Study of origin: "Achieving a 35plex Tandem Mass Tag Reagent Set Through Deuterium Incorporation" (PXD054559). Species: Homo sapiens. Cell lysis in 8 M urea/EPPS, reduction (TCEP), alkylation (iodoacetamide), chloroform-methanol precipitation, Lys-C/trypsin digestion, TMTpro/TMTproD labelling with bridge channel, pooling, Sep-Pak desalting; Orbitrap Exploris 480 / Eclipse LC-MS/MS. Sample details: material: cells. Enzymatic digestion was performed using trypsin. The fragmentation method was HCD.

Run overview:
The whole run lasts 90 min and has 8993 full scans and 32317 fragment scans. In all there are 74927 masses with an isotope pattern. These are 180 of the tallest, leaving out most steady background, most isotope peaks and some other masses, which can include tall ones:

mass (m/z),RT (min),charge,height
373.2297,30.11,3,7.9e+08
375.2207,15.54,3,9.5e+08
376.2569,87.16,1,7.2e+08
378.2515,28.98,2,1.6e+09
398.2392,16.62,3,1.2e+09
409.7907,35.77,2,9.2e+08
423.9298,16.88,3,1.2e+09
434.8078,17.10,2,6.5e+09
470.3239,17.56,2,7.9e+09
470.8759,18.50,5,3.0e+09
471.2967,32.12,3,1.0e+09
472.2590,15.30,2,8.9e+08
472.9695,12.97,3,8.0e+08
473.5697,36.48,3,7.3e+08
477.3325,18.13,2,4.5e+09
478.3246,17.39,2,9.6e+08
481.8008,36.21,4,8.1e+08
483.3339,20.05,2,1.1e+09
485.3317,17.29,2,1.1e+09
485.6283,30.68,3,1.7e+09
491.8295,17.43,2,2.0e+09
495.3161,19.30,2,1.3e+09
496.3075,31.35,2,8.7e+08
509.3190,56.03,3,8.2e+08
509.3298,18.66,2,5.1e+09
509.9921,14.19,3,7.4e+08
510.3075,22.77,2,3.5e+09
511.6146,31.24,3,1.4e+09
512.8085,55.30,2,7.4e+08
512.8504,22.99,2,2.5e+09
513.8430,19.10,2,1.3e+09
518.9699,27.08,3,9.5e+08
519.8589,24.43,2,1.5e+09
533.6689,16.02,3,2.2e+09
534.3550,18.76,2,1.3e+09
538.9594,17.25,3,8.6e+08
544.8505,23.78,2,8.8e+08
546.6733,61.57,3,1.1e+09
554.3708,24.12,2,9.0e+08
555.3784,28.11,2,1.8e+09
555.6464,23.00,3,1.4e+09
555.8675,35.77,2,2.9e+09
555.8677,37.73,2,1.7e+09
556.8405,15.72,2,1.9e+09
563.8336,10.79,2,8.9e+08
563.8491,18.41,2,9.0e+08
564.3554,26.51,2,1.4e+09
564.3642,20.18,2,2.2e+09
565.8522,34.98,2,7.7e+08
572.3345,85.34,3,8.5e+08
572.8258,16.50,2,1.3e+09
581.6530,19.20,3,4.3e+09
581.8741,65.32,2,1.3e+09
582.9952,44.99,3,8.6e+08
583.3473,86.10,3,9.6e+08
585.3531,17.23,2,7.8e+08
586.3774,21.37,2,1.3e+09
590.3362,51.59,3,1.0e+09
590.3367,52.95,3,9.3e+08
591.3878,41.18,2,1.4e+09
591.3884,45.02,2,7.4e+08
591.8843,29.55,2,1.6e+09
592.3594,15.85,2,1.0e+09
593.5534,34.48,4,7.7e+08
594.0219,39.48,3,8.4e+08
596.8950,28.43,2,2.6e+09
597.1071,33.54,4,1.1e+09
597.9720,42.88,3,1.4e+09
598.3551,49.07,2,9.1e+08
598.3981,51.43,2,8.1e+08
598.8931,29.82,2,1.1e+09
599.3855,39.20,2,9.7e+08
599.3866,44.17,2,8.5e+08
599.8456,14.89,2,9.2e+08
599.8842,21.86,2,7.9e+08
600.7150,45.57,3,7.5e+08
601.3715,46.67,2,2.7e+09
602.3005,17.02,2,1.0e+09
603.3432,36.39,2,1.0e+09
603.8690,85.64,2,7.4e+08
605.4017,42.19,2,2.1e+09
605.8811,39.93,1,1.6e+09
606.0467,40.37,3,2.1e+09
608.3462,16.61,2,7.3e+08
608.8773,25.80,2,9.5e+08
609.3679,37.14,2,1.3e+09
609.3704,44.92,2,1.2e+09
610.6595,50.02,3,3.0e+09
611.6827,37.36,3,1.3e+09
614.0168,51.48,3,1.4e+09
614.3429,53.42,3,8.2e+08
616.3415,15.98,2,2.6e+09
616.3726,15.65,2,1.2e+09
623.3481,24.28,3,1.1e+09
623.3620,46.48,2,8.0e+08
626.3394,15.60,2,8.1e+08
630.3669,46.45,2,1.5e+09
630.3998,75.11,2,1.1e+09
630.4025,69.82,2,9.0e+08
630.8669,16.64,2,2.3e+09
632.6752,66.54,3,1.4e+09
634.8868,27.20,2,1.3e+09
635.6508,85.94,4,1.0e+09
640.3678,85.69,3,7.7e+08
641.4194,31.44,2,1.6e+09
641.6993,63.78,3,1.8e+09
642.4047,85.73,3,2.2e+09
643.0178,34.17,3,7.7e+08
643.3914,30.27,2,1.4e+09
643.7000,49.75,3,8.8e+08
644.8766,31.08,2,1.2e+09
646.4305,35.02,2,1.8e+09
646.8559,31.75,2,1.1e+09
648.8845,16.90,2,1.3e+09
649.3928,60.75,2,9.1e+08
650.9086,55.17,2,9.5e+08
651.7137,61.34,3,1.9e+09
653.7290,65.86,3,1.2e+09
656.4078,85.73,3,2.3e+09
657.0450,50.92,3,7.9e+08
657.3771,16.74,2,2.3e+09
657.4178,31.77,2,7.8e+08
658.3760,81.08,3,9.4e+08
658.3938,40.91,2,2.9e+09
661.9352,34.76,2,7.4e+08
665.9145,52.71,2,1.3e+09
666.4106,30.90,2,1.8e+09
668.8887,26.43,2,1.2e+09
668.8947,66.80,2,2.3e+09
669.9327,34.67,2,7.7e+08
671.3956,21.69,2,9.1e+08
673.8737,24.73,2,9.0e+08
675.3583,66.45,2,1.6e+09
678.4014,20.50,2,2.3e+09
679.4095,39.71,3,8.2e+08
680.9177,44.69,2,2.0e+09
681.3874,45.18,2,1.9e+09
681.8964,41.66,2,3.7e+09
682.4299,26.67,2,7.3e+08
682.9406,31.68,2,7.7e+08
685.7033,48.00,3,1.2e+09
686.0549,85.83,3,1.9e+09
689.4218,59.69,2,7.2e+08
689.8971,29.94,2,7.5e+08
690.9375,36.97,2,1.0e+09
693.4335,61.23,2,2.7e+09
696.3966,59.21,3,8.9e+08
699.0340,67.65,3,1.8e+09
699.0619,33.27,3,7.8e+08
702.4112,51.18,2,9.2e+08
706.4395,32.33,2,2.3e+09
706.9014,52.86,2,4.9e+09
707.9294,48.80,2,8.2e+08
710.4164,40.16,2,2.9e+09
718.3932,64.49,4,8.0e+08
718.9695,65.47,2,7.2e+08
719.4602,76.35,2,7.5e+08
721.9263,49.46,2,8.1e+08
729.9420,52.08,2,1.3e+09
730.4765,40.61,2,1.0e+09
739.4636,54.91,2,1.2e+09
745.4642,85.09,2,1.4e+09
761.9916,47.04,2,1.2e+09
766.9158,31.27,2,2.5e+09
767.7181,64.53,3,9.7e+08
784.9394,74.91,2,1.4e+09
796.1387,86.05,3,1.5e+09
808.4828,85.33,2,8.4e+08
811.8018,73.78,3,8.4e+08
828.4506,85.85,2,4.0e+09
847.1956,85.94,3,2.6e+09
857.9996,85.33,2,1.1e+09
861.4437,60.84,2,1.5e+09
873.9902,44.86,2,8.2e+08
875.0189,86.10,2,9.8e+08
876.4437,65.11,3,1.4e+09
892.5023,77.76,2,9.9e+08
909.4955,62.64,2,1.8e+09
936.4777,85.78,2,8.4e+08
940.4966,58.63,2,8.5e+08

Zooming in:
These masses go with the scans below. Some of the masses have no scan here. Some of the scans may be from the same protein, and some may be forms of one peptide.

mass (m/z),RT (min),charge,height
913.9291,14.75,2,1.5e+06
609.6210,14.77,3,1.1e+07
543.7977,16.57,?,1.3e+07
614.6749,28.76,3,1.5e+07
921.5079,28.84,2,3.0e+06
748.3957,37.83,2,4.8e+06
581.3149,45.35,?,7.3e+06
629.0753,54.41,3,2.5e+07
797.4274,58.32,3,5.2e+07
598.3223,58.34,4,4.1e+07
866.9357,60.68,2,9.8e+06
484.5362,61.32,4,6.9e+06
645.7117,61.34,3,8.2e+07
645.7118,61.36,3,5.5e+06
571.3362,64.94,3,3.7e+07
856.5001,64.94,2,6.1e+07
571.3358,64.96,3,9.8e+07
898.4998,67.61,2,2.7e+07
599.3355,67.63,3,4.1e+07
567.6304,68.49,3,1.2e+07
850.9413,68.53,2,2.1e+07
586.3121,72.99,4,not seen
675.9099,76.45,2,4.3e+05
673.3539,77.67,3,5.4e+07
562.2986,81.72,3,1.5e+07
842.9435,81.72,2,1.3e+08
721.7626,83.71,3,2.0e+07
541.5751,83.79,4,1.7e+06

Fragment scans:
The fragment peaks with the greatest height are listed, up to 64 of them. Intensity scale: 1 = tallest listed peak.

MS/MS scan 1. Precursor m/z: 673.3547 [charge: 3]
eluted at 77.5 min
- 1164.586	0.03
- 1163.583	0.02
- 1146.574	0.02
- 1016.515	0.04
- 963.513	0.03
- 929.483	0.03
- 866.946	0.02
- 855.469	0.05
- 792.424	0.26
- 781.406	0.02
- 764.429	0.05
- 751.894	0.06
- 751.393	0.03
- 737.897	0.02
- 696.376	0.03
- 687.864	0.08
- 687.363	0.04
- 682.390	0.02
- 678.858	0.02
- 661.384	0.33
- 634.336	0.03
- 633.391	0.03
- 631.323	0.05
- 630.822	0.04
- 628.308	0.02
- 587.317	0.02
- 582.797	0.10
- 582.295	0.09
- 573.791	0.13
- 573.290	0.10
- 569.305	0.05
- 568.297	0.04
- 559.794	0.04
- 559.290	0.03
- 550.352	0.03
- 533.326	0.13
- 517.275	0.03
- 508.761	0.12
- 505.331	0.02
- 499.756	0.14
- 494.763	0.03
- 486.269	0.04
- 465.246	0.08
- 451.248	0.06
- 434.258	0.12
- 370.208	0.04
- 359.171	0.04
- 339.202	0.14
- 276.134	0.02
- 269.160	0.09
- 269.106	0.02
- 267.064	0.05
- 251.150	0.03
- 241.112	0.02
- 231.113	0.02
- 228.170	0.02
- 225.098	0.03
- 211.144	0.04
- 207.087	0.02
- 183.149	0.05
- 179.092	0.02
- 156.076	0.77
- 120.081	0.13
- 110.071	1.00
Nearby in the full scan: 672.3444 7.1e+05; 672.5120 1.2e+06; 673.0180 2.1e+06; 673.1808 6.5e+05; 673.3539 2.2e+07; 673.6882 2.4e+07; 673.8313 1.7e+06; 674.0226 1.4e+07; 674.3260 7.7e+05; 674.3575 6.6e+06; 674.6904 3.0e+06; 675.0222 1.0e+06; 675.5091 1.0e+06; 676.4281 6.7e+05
Matched peaks: 110.071 Imm-H, 120.081 Imm-F, 156.076 y1, 183.149 PL-CO internal, 207.087 HS-H2O internal, 211.144 PL internal, 225.098 HS internal, 241.112 MH-CO internal, 251.150 y2-H2O, 269.106 MH internal, 269.160 y2, 276.134 QF internal, 339.202 PLQ internal, 370.208 y3, 434.258 b1, 465.246 b5^2, 486.269 FPLQ internal, 499.756 b6-H2O^2, 505.331 a2, 508.761 b6^2, 517.275 y4, 533.326 b2, 573.290 b7-H2O^2, 573.791 b7-H2O^2 13C, 582.295 b7^2, 582.797 b7^2 13C, 587.317 PLQFT internal, 628.308 y5-NH3, 630.822 b8^2, 631.323 b8^2 13C, 633.391 a3, 661.384 b3, 687.363 b9^2, 751.393 b10^2, 764.429 a4, 792.424 b4, 855.469 y7, 929.483 b5, 1016.515 b6, 1163.583 b7, 1164.586 b7 13C
Possible sequences:
  [TMTpro]-EVQMHSFPLQFTLH - 0.99
Source protein: Leucine-rich PPR motif-containing protein, mitochondrial (LRPPRC, P42704)

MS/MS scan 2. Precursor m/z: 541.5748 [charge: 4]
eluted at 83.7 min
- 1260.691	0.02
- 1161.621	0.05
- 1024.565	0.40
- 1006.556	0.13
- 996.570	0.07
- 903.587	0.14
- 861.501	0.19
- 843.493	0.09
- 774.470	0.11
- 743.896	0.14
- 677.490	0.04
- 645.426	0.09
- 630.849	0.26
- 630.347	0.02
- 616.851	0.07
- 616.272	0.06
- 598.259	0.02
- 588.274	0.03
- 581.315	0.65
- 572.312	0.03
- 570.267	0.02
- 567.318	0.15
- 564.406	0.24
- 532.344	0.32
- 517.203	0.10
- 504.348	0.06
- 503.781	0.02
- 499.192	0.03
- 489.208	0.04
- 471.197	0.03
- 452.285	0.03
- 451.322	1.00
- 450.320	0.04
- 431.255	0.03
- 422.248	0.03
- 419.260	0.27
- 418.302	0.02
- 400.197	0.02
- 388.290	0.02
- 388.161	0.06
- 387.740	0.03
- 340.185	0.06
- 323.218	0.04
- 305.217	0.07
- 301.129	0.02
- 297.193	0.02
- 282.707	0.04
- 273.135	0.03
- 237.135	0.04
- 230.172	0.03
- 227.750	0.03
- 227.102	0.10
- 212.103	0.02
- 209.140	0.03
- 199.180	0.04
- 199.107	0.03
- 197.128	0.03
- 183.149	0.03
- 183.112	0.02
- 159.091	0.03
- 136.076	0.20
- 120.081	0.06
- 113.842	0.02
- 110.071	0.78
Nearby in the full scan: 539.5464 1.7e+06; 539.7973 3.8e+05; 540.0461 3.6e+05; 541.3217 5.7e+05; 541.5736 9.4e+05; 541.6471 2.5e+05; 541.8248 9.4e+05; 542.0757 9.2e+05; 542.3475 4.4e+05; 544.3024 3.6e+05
Matched peaks: 110.071 Imm-H, 136.076 Imm-Y, 197.128 VP internal, 199.107 PE-CO internal, 209.140 HV-CO internal, 227.102 PE internal, 237.135 HV internal, 273.135 YH-CO internal, 282.707 y2^2, 301.129 YH internal, 305.217 tag ion, 340.185 PEL internal, 388.161 SYH internal, 400.197 YHV internal, 419.260 b1, 451.322 y1, 504.348 a2, 517.203 ESYH internal, 532.344 b2, 564.406 y2, 572.312 b7-H2O^2, 581.315 b7^2, 630.849 b8^2, 645.426 b3, 677.490 y3, 743.896 b10^2, 774.470 b4, 843.493 b5-H2O, 861.501 b5, 903.587 y5, 996.570 a6, 1006.556 b6-H2O, 1024.565 b6, 1161.621 b7, 1260.691 b8
Possible sequences:
  [TMTpro]-NLLESYHVPELIK[TMTpro] - 0.99
Source protein: Leucine-rich PPR motif-containing protein, mitochondrial (LRPPRC, P42704)

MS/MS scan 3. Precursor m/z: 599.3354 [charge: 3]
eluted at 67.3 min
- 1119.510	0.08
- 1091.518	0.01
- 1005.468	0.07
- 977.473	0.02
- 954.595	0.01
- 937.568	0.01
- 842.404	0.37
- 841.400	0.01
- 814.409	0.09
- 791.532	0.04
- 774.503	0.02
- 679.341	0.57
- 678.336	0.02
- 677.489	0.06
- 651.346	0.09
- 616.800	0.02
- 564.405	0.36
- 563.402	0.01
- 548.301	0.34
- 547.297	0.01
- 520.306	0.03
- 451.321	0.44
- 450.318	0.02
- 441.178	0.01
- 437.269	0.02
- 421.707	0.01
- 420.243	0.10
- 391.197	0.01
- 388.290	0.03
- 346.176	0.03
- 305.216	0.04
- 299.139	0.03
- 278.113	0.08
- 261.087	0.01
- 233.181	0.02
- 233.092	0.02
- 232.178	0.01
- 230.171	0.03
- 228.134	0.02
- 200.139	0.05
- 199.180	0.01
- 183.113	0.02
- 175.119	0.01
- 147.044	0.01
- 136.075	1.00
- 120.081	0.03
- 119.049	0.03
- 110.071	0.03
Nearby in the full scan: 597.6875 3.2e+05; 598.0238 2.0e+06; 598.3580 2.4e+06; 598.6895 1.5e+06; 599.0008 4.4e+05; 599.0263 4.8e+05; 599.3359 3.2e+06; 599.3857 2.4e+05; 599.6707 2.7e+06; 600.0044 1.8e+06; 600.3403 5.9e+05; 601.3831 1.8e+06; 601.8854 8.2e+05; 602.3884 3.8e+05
Matched peaks: 136.075 Imm-Y, 200.139 NL-CO internal, 228.134 NL internal, 278.113 YN internal, 305.216 tag ion, 391.197 YNL internal, 420.243 b1, 441.178 YYN internal, 451.321 y1, 520.306 a2, 548.301 b2, 564.405 y2, 651.346 a3, 677.489 y3, 679.341 b3, 774.503 y4-NH3, 791.532 y4, 814.409 a4, 842.404 b4, 937.568 y5-NH3, 954.595 y5, 977.473 a5, 1005.468 b5, 1091.518 a6, 1119.510 b6
Possible sequences:
  [TMTpro]-DQMYYNLLK[TMTpro] - 0.99
Source protein: Leucine-rich PPR motif-containing protein, mitochondrial (LRPPRC, P42704)

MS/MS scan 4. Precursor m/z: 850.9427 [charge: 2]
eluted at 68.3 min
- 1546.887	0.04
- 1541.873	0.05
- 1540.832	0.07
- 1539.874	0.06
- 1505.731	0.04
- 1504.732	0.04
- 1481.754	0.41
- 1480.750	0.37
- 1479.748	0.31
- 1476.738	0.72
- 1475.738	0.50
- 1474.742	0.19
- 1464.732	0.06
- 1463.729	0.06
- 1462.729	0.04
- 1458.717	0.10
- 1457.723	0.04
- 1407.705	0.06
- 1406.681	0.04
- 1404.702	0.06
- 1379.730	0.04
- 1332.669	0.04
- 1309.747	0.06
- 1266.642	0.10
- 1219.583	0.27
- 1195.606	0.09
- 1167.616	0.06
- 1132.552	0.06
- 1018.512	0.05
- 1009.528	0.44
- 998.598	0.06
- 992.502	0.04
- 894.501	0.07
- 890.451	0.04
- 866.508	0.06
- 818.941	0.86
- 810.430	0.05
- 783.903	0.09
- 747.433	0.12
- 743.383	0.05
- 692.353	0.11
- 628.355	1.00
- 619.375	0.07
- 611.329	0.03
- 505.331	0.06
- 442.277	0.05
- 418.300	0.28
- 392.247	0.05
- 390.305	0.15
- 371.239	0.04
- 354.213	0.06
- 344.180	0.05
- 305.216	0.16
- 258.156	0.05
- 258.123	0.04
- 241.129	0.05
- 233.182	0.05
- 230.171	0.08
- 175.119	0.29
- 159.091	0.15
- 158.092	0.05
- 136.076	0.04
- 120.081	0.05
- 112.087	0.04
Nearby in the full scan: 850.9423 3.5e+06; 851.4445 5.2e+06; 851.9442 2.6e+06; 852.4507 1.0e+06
Matched peaks: 112.087 Imm-R-NH3, 120.081 Imm-F, 158.092 y1-NH3, 159.091 Imm-W, 175.119 y1, 258.156 y2-CH4SO, 305.216 tag ion, 371.239 y3-CH4SO, 390.305 a1, 418.300 b1, 442.277 y4-CH4SO, 505.331 b2, 619.375 b3, 628.355 y5-CH4SO, 692.353 y5, 743.383 y6-CH4SO, 747.433 b4, 818.941 precursor-CH4SO^2, 866.508 a5, 890.451 y7-CH4SO, 894.501 b5, 992.502 b6-NH3, 1009.528 b6, 1018.512 y8-CH4SO, 1132.552 y9-CH4SO, 1167.616 a7, 1195.606 b7, 1219.583 y10-CH4SO, 1266.642 b8, 1379.730 b9
Possible sequences:
  [TMTpro]-ISNQFDWALM[Oxidation]R - 0.99
Source protein: Leucine-rich PPR motif-containing protein, mitochondrial (LRPPRC, P42704)

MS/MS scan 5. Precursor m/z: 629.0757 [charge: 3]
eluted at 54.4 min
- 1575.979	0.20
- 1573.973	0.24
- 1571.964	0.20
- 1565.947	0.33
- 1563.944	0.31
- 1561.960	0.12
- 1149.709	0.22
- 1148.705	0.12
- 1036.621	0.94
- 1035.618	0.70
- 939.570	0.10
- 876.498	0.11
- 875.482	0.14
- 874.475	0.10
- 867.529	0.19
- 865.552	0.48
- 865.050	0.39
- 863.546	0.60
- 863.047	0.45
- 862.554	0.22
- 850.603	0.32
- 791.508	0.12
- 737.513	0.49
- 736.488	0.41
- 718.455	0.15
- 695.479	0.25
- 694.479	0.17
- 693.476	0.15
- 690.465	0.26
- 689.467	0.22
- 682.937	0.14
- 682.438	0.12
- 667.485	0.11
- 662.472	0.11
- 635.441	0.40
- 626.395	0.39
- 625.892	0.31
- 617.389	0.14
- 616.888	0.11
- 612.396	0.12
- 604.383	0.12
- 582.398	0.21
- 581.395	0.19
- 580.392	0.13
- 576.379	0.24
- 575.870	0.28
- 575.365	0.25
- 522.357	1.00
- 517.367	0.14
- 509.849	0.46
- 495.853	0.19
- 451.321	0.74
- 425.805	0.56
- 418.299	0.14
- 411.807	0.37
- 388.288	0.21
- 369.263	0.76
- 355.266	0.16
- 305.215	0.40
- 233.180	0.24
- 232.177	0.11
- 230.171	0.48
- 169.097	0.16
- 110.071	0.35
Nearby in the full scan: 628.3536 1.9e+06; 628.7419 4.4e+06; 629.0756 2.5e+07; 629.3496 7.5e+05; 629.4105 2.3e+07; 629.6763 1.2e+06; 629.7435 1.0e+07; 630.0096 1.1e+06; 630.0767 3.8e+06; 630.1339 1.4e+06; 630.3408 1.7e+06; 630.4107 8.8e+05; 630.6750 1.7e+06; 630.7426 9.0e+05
Matched peaks: 305.215 tag ion, 369.263 b1^2, 425.805 b2^2, 451.321 y1, 509.849 b4^2, 522.357 y2, 575.365 b5^2, 575.870 b5^2 13C, 616.888 b6-H2O^2, 617.389 b6-H2O^2 13C, 625.892 b6^2, 626.395 b6^2 13C, 635.441 y3, 682.438 b7^2, 682.937 b7^2 13C, 736.488 y4, 737.513 b1, 850.603 b2, 867.529 y5, 1035.618 y7, 1148.705 y8
Possible sequences:
  [TMTpro]-K[TMTpro]IPAMTIAK[TMTpro] - 0.99
Source protein: 60 kDa heat shock protein, mitochondrial (HSPD1, P10809)

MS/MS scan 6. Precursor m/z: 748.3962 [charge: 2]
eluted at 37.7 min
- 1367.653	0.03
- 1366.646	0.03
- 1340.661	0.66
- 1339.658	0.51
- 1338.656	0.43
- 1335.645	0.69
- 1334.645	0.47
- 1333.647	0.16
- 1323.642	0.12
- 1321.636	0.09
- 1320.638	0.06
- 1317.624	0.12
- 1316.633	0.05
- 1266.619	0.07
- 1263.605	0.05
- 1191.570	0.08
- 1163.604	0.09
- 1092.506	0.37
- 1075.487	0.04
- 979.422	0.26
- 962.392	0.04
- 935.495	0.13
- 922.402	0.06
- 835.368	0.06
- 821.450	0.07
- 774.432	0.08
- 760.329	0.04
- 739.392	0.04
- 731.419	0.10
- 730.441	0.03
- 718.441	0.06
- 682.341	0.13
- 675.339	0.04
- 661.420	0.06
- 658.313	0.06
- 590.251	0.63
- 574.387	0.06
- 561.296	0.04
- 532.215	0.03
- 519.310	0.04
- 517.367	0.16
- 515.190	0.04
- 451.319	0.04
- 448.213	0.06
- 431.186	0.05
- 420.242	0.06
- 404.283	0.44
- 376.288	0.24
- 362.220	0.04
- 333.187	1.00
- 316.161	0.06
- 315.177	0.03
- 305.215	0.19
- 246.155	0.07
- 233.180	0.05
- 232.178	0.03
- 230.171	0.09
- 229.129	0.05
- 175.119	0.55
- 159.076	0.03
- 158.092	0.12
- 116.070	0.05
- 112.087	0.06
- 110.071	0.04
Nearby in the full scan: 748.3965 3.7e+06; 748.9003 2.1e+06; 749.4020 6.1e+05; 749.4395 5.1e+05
Matched peaks: 112.087 Imm-R-NH3, 158.092 y1-NH3, 159.076 SA internal, 175.119 y1, 229.129 y2-NH3, 246.155 y2, 305.215 tag ion, 315.177 y3-H2O, 316.161 y3-NH3, 333.187 y3, 376.288 a1, 404.283 b1, 431.186 y4-NH3, 448.213 y4, 517.367 b2, 561.296 y5, 574.387 b3, 658.313 y6-NH3, 661.420 b4, 675.339 y6, 718.441 b5, 739.392 precursor-H2O^2, 821.450 b6, 835.368 y8, 922.402 y9, 935.495 b7, 962.392 y10-NH3, 979.422 y10, 1075.487 y11-NH3, 1092.506 y11, 1163.604 b9
Possible sequences:
  [TMTpro]-VIGSGCNLDSAR - 0.99
Source protein: L-lactate dehydrogenase A chain (LDHA, P00338) (or a close relative)

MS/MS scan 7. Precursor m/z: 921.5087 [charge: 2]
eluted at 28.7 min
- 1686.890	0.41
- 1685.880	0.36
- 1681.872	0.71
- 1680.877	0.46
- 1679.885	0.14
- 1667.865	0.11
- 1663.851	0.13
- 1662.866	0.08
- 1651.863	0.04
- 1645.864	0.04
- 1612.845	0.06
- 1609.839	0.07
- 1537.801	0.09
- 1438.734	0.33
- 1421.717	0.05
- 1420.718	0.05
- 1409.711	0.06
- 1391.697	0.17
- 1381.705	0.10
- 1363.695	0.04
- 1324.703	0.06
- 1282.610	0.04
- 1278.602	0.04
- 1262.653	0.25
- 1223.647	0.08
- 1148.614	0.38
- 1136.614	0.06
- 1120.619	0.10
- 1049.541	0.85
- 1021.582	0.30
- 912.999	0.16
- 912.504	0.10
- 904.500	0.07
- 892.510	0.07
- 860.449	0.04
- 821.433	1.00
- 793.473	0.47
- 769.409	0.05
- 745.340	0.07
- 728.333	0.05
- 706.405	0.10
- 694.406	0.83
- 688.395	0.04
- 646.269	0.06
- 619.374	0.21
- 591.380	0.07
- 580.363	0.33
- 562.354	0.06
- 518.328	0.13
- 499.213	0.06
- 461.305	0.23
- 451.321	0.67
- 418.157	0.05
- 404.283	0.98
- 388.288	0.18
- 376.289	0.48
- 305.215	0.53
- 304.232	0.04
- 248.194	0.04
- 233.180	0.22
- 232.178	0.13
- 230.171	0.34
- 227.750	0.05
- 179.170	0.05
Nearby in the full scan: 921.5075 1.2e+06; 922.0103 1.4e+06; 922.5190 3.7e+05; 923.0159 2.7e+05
Matched peaks: 305.215 tag ion, 376.289 a1, 404.283 b1, 451.321 y1, 461.305 b2, 518.328 b3, 562.354 y2-H2O, 580.363 y2, 591.380 a4, 619.374 b4, 688.395 b5-H2O, 694.406 y3, 706.405 b5, 793.473 y4, 821.433 b6, 904.500 y5-H2O, 912.504 precursor-H2O^2, 912.999 precursor-NH3^2, 1021.582 y6, 1049.541 b8, 1120.619 a9, 1136.614 y7, 1148.614 b9, 1223.647 y8, 1262.653 b10, 1324.703 y9, 1363.695 y10-H2O, 1381.705 y10, 1391.697 b11, 1420.718 y11-H2O, 1421.717 y11-NH3, 1438.734 y11
Possible sequences:
  [TMTpro]-VGGTSDVEVNEK[TMTpro] - 0.99
Source protein: 60 kDa heat shock protein, mitochondrial (HSPD1, P10809)

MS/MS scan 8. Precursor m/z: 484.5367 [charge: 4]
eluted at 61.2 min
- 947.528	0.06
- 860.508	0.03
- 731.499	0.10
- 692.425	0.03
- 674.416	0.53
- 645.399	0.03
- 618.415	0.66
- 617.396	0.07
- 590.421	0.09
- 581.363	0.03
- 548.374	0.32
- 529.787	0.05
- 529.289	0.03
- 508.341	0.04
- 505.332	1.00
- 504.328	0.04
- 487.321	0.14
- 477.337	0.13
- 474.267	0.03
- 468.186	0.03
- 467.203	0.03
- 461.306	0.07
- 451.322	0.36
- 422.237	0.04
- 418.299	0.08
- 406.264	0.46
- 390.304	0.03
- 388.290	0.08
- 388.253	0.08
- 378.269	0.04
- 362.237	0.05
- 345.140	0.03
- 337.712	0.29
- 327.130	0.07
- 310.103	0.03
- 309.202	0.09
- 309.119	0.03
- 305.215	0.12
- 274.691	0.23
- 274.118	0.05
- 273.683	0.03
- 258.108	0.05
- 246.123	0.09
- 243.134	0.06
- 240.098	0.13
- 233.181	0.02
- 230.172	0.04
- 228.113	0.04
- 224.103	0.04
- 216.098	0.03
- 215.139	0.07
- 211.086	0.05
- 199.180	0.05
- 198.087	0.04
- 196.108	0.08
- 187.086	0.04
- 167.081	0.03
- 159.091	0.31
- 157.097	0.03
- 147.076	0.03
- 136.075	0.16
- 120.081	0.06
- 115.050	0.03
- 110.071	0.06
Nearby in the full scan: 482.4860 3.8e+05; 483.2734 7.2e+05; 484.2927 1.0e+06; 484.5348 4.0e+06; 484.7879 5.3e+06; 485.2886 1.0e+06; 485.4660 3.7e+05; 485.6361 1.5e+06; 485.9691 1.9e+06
Matched peaks: 159.091 Imm-W, 167.081 S[Dehydrated]P internal, 198.087 QS-H2O internal, 215.139 IE-CO internal, 216.098 QS internal, 224.103 GS[Dehydrated]P internal, 240.098 EQ-H2O internal, 243.134 IE internal, 246.123 SW-CO internal, 258.108 EQ internal, 274.118 SW internal, 274.691 y2^2, 305.215 tag ion, 309.202 y3^2, 327.130 EQS-H2O internal, 337.712 y4^2, 345.140 EQS internal, 378.269 a1, 406.264 b1, 422.237 y5-NH3^2, 451.322 y1, 474.267 y6^2, 477.337 a2, 487.321 b2-H2O, 505.332 b2, 529.289 y7-H2O^2, 529.787 y7-NH3^2, 548.374 y2, 590.421 a3, 617.396 y3, 618.415 b3, 674.416 y4, 731.499 b4, 947.528 y6
Possible sequences:
  [TMTpro]-TVIIEQSWGS[Dehydrated]PK[TMTpro] - 0.90
Source protein: 60 kDa heat shock protein, mitochondrial (HSPD1, P10809)

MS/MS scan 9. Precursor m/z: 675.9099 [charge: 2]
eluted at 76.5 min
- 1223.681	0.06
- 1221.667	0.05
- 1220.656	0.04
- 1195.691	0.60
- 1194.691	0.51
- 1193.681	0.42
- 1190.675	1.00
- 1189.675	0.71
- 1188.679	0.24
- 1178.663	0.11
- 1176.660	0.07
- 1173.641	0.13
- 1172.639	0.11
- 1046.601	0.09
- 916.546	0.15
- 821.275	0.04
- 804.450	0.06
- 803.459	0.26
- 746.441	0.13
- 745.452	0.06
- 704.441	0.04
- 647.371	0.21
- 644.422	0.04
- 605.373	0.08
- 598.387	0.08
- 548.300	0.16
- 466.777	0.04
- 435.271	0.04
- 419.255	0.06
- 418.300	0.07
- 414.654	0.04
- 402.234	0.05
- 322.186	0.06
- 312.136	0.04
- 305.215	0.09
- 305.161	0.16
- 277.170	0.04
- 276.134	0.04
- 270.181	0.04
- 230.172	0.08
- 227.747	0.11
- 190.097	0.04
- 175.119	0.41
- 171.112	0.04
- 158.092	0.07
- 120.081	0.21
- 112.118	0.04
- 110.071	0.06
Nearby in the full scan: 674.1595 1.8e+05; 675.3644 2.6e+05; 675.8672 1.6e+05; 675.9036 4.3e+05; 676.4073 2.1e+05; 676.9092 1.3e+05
Matched peaks: 120.081 Imm-F, 158.092 y1-NH3, 175.119 y1, 270.181 VGL internal, 305.161 y2-NH3, 305.215 tag ion, 322.186 y2, 419.255 b1, 435.271 y3, 466.777 y8^2, 548.300 b2, 605.373 y5, 647.371 b3, 704.441 y6, 746.441 b4, 803.459 b5, 916.546 b6
Possible sequences:
  [TMTpro]-NEVVGLIFR - 0.99
Source protein: Outer mitochondrial transmembrane helix translocase (ATAD1, Q8NBU5)

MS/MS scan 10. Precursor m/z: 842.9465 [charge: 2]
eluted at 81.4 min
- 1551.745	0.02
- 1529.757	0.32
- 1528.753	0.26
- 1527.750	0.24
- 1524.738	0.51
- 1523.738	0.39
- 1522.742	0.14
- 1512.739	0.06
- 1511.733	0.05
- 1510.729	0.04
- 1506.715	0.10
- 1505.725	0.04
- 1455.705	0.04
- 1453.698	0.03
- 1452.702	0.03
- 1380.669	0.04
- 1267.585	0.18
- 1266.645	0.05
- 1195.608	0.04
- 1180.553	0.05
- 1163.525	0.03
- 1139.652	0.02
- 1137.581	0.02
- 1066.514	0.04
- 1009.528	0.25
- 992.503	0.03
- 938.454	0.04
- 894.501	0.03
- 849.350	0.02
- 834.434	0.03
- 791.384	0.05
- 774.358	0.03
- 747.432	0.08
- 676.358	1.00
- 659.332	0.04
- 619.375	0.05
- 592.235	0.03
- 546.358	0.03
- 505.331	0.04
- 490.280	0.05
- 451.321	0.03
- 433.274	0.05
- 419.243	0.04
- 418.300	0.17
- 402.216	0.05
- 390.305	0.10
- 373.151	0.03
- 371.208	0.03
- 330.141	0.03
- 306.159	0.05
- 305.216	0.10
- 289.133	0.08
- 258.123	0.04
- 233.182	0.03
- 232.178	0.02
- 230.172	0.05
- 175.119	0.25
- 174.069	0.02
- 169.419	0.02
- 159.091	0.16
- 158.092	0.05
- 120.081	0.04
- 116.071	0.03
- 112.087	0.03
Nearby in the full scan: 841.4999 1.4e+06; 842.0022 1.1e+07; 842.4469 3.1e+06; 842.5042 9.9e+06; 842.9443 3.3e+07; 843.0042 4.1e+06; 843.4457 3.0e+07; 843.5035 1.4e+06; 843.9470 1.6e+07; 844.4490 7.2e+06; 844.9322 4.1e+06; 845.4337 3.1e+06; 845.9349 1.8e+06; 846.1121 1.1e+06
Relative to scan 4, this peptide measures about 15.99 Da lighter. The peaks in common include that scan's b2, b3, b4, b5, b6, b7, b8 and y1. Moved by the same mass: that scan's y5 to 676.358.
Matched peaks: 112.087 Imm-R-NH3, 120.081 Imm-F, 158.092 y1-NH3, 159.091 Imm-W, 175.119 y1, 258.123 WA internal, 289.133 y2-NH3, 305.216 tag ion, 306.159 y2, 330.141 SNQ internal, 371.208 WAL internal, 373.151 DWA internal, 390.305 a1, 402.216 y3-NH3, 418.300 b1, 419.243 y3, 490.280 y4, 505.331 b2, 619.375 b3, 659.332 y5-NH3, 676.358 y5, 747.432 b4, 774.358 y6-NH3, 791.384 y6, 834.434 precursor-NH3^2, 894.501 b5, 938.454 y7, 992.503 b6-NH3, 1009.528 b6, 1066.514 y8, 1163.525 y9-NH3, 1180.553 y9, 1195.608 b7, 1266.645 b8, 1267.585 y10
Possible sequences:
  [TMTpro]-ISNQFDWALMR - 0.99
Source protein: Leucine-rich PPR motif-containing protein, mitochondrial (LRPPRC, P42704)

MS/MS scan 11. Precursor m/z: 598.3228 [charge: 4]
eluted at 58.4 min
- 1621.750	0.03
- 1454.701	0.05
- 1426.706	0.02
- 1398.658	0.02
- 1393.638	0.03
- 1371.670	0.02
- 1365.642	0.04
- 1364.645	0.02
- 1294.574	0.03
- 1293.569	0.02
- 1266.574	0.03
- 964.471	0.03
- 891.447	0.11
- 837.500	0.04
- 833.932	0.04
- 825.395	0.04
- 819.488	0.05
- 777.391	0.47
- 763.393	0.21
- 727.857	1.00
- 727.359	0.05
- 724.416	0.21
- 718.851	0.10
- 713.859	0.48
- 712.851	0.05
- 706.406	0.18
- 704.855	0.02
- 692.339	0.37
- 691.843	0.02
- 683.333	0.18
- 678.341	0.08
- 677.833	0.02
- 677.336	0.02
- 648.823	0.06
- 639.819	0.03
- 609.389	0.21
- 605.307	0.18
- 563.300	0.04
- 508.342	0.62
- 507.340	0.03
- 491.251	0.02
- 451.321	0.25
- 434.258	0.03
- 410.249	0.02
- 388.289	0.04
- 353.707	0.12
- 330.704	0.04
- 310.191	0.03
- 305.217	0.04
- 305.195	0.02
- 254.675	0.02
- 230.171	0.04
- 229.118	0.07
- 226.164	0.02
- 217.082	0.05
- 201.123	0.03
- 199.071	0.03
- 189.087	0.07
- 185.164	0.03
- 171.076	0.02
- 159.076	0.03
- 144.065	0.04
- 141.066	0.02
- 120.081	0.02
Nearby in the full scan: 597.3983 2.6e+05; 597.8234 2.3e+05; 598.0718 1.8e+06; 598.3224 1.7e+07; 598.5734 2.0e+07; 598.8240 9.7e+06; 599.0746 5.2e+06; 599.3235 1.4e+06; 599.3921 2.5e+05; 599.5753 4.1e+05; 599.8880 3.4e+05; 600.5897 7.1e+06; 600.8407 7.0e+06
Matched peaks: 120.081 Imm-F, 141.066 SA-H2O internal, 159.076 SA internal, 189.087 DT-CO internal, 199.071 DT-H2O internal, 201.123 LD-CO internal, 217.082 DT internal, 226.164 y1^2, 229.118 LD internal, 254.675 y2^2, 305.195 y3^2, 305.217 tag ion, 353.707 y4-H2O^2, 410.249 y5-H2O^2, 434.258 b1, 451.321 y1, 491.251 b5^2, 508.342 y2, 563.300 b2, 605.307 b7^2, 609.389 y3, 639.819 b8-H2O^2, 648.823 b8^2, 683.333 b9-H2O^2, 692.339 b9^2, 706.406 y4-H2O, 718.851 b10-H2O^2, 724.416 y4, 727.857 b10^2, 777.391 b11^2, 819.488 y5-H2O, 825.395 b4, 833.932 b12^2, 837.500 y5, 891.447 b13^2, 964.471 b5-NH3, 1426.706 a10, 1454.701 b10
Possible sequences:
  [TMTpro]-EEFDRLDSSAVLDTGK[TMTpro] - 0.99
Source protein: Leucine-rich PPR motif-containing protein, mitochondrial (LRPPRC, P42704)

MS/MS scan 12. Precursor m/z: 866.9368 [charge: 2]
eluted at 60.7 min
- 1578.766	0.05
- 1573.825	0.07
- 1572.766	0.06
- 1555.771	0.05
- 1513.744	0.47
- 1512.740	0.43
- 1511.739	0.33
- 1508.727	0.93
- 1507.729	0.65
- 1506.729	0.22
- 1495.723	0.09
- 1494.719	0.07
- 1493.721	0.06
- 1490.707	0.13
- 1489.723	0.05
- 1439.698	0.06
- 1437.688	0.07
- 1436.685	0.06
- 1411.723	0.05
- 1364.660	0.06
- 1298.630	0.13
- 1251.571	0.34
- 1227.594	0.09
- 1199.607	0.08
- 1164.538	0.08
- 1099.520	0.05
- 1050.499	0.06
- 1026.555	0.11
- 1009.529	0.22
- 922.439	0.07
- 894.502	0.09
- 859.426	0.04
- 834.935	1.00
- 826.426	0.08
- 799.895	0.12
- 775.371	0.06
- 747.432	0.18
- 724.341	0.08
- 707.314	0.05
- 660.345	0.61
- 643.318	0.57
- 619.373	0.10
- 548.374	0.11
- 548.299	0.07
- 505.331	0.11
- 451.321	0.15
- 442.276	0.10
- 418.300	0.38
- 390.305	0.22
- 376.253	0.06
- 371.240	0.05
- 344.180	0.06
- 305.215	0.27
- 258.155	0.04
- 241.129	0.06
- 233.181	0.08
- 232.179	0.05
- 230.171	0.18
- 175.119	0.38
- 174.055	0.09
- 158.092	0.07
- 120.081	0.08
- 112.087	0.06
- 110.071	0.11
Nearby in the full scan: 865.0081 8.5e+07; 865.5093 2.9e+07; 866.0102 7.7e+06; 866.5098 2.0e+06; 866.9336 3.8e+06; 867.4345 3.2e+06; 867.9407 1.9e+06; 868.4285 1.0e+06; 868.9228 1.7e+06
Relative to scan 4, this peptide measures about 31.99 Da heavier. Shared peaks include scan 4's b1, b2, b3, b4, b5, b6 and y1. Moved by the same mass: scan 4's b7 to 1227.594, b8 to 1298.630, b9 to 1411.723, y5 to 724.341.
Matched peaks: 112.087 Imm-R-NH3, 120.081 Imm-F, 158.092 y1-NH3, 175.119 y1, 258.155 y2-CH4SO, 305.215 tag ion, 371.240 y3-CH4SO, 390.305 a1, 418.300 b1, 442.276 y4-CH4SO, 505.331 b2, 619.373 b3, 660.345 y5-CH4SO, 707.314 y5-NH3, 724.341 y5, 747.432 b4, 775.371 y6-CH4SO, 834.935 precursor-CH4SO^2, 894.502 b5, 922.439 y7-CH4SO, 1009.529 b6, 1050.499 y8-CH4SO, 1164.538 y9-CH4SO, 1199.607 a7, 1227.594 b7, 1251.571 y10-CH4SO, 1298.630 b8, 1411.723 b9
Possible sequences:
  [TMTpro]-ISNQFDW[Dioxidation]ALM[Oxidation]R - 0.90
Source protein: Leucine-rich PPR motif-containing protein, mitochondrial (LRPPRC, P42704)

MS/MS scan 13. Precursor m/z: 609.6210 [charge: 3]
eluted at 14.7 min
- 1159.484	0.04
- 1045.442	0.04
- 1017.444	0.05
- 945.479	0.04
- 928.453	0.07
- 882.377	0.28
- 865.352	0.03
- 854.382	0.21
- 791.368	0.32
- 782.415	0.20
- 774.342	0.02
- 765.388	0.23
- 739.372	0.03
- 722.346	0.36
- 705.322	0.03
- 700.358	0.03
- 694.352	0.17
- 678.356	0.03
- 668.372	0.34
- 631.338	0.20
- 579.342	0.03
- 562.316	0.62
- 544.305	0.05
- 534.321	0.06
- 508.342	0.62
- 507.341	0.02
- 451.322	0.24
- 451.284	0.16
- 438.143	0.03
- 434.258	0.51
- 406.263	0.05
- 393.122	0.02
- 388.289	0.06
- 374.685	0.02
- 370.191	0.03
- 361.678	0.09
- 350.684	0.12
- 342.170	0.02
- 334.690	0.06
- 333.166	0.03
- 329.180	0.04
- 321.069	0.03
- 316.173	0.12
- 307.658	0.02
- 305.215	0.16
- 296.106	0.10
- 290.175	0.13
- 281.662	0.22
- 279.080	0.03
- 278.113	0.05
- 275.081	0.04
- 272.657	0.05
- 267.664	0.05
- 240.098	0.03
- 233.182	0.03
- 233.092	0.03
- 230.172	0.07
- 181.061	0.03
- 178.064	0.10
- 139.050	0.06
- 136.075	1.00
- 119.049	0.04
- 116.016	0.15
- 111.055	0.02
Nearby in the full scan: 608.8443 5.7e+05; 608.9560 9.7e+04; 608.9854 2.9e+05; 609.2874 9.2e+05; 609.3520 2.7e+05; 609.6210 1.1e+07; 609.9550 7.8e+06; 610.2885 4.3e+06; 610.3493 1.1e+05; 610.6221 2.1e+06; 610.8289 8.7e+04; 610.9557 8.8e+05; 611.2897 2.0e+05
Matched peaks: 136.075 Imm-Y, 275.081 NC[Carbamidomethyl] internal, 278.113 YN internal, 305.215 tag ion, 321.069 C[Carbamidomethyl]C[Carbamidomethyl] internal, 334.690 y3^2, 406.263 a1, 434.258 b1, 438.143 C[Carbamidomethyl]YN internal, 451.322 y1, 508.342 y2, 534.321 a2, 544.305 b2-H2O, 562.316 b2, 668.372 y3, 694.352 a3, 705.322 b3-NH3, 722.346 b3, 765.388 y4-NH3, 782.415 y4, 854.382 a4, 865.352 b4-NH3, 882.377 b4, 928.453 y5-NH3, 945.479 y5, 1017.444 a5, 1045.442 b5, 1159.484 b6
Possible sequences:
  [TMTpro]-EQC[Carbamidomethyl]C[Carbamidomethyl]YNC[Carbamidomethyl]GK[TMTpro] - 0.99
Source protein: CCHC-type zinc finger nucleic acid binding protein (CNBP, P62633)

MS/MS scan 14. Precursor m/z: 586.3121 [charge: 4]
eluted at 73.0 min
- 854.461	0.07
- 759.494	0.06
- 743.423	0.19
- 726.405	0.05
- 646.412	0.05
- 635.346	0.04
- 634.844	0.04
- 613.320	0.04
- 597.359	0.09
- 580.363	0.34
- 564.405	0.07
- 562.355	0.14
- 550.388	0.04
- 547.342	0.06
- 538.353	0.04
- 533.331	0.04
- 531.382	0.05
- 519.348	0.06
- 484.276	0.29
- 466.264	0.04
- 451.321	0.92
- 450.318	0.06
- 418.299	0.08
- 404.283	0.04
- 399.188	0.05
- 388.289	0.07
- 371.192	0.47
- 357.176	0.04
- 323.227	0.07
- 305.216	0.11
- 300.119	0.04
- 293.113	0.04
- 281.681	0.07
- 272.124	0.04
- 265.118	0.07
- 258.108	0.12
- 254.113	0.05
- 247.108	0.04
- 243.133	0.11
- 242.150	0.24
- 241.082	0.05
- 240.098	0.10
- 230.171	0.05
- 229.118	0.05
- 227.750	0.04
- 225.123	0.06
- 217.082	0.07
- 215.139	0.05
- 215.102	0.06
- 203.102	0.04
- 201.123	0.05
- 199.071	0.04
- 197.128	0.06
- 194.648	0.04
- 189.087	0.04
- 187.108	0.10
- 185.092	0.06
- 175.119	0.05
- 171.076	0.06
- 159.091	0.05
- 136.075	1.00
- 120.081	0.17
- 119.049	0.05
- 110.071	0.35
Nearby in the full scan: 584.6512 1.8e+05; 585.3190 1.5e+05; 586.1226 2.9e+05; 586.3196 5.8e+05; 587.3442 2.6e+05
Matched peaks: 136.075 Imm-Y, 171.076 TS-H2O internal, 185.092 TT-H2O internal, 187.108 DV-CO internal, 189.087 TS internal, 199.071 SE-H2O internal, 201.123 VT internal, 203.102 TT internal, 215.102 DV internal, 215.139 EI-CO internal, 217.082 SE internal, 225.123 b2-NH3, 229.118 LD internal, 240.098 QE-H2O internal, 242.150 b2, 243.133 EI internal, 258.108 QE internal, 265.118 EY-CO internal, 281.681 y2-H2O^2, 293.113 EY internal, 305.216 tag ion, 357.176 QLD internal, 371.192 b3, 451.321 y1, 466.264 b4-H2O, 484.276 b4, 562.355 y2-H2O, 580.363 y2, 597.359 b5, 726.405 b6, 743.423 y3, 854.461 b7
Possible sequences:
  IQEIIEQLDVTTSEYEK[TMTpro] - 0.99
Source protein: 60 kDa heat shock protein, mitochondrial (HSPD1, P10809)

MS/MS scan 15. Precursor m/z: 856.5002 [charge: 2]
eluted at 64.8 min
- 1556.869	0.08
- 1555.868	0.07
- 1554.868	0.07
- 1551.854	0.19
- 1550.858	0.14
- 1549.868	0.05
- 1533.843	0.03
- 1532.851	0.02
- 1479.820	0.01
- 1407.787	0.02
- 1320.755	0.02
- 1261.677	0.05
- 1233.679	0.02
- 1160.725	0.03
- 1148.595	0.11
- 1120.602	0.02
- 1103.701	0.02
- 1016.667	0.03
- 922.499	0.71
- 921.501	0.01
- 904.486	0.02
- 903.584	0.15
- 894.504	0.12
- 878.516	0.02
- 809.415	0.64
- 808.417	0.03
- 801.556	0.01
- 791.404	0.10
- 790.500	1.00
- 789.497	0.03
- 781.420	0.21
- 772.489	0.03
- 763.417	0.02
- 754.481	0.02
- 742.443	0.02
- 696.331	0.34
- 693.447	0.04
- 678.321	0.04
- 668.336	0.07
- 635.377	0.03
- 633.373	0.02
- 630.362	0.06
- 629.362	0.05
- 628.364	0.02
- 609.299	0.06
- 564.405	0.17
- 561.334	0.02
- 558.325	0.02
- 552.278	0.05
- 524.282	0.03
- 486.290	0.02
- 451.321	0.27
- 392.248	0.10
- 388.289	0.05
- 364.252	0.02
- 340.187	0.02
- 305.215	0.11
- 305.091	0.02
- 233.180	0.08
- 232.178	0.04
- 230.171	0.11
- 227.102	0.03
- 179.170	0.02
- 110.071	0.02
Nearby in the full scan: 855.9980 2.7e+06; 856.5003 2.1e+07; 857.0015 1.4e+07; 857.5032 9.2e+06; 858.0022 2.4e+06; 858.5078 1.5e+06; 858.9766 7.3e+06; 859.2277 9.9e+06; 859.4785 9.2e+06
Matched peaks: 227.102 PE internal, 305.091 C[Carbamidomethyl]GS internal, 305.215 tag ion, 340.187 LPE internal, 364.252 a1, 392.248 b1, 451.321 y1, 524.282 a2, 552.278 b2, 564.405 y2, 609.299 b3, 668.336 a4, 678.321 b4-H2O, 693.447 y3, 696.331 b4, 772.489 y4-H2O, 781.420 a5, 790.500 y4, 791.404 b5-H2O, 809.415 b5, 894.504 a6, 903.584 y5, 904.486 b6-H2O, 922.499 b6, 1016.667 y6, 1103.701 y7, 1120.602 a8, 1148.595 b8, 1160.725 y8, 1233.679 a9, 1261.677 b9, 1320.755 y9
Possible sequences:
  [TMTpro]-SC[Carbamidomethyl]GSLLPELK[TMTpro] - 0.99
Source protein: Leucine-rich PPR motif-containing protein, mitochondrial (LRPPRC, P42704)

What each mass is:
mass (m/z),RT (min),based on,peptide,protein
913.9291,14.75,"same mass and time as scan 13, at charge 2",[TMTpro]-EQC[Carbamidomethyl]C[Carbamidomethyl]YNC[Carbamidomethyl]GK[TMTpro],CNBP
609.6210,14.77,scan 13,[TMTpro]-EQC[Carbamidomethyl]C[Carbamidomethyl]YNC[Carbamidomethyl]GK[TMTpro],CNBP
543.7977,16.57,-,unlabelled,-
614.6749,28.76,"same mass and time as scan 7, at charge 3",[TMTpro]-VGGTSDVEVNEK[TMTpro],HSPD1
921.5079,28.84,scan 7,[TMTpro]-VGGTSDVEVNEK[TMTpro],HSPD1
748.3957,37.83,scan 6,[TMTpro]-VIGSGCNLDSAR,LDHA (or a close relative)
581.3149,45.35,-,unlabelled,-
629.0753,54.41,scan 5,[TMTpro]-K[TMTpro]IPAMTIAK[TMTpro],HSPD1
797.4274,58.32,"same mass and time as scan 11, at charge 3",[TMTpro]-EEFDRLDSSAVLDTGK[TMTpro],LRPPRC
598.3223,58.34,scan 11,[TMTpro]-EEFDRLDSSAVLDTGK[TMTpro],LRPPRC
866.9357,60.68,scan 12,[TMTpro]-ISNQFDW[Dioxidation]ALM[Oxidation]R,LRPPRC
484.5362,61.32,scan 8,[TMTpro]-TVIIEQSWGS[Dehydrated]PK[TMTpro],HSPD1
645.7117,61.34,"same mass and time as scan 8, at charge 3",[TMTpro]-TVIIEQSWGS[Dehydrated]PK[TMTpro],HSPD1
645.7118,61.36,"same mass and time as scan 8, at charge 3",[TMTpro]-TVIIEQSWGS[Dehydrated]PK[TMTpro],HSPD1
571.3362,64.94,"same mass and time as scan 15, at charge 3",[TMTpro]-SC[Carbamidomethyl]GSLLPELK[TMTpro],LRPPRC
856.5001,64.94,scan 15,[TMTpro]-SC[Carbamidomethyl]GSLLPELK[TMTpro],LRPPRC
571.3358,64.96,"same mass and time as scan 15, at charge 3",[TMTpro]-SC[Carbamidomethyl]GSLLPELK[TMTpro],LRPPRC
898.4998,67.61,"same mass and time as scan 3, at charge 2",[TMTpro]-DQMYYNLLK[TMTpro],LRPPRC
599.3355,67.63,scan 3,[TMTpro]-DQMYYNLLK[TMTpro],LRPPRC
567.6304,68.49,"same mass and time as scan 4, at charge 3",[TMTpro]-ISNQFDWALM[Oxidation]R,LRPPRC
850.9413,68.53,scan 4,[TMTpro]-ISNQFDWALM[Oxidation]R,LRPPRC
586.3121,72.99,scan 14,IQEIIEQLDVTTSEYEK[TMTpro],HSPD1
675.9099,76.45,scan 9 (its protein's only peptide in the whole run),[TMTpro]-NEVVGLIFR,ATAD1 (rests on one peptide)
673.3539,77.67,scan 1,[TMTpro]-EVQMHSFPLQFTLH,LRPPRC
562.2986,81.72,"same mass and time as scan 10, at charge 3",[TMTpro]-ISNQFDWALMR,LRPPRC
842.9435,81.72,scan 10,[TMTpro]-ISNQFDWALMR,LRPPRC
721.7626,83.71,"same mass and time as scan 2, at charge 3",[TMTpro]-NLLESYHVPELIK[TMTpro],LRPPRC
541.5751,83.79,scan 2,[TMTpro]-NLLESYHVPELIK[TMTpro],LRPPRC

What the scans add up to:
- Scans 1, 2, 3, 4, 10, 11, 12 and 15: 6 peptides of Leucine-rich PPR motif-containing protein, mitochondrial (LRPPRC, P42704). These scans cover residues 79-89, 129-138, 399-412, 628-640, 735-750 and 955-963 of its 1394 residues.
- Scans 5, 7, 8 and 14: 4 peptides of 60 kDa heat shock protein, mitochondrial (HSPD1, P10809). These scans cover residues 61-72, 371-387, 406-417 and 473-481 of its 573 residues.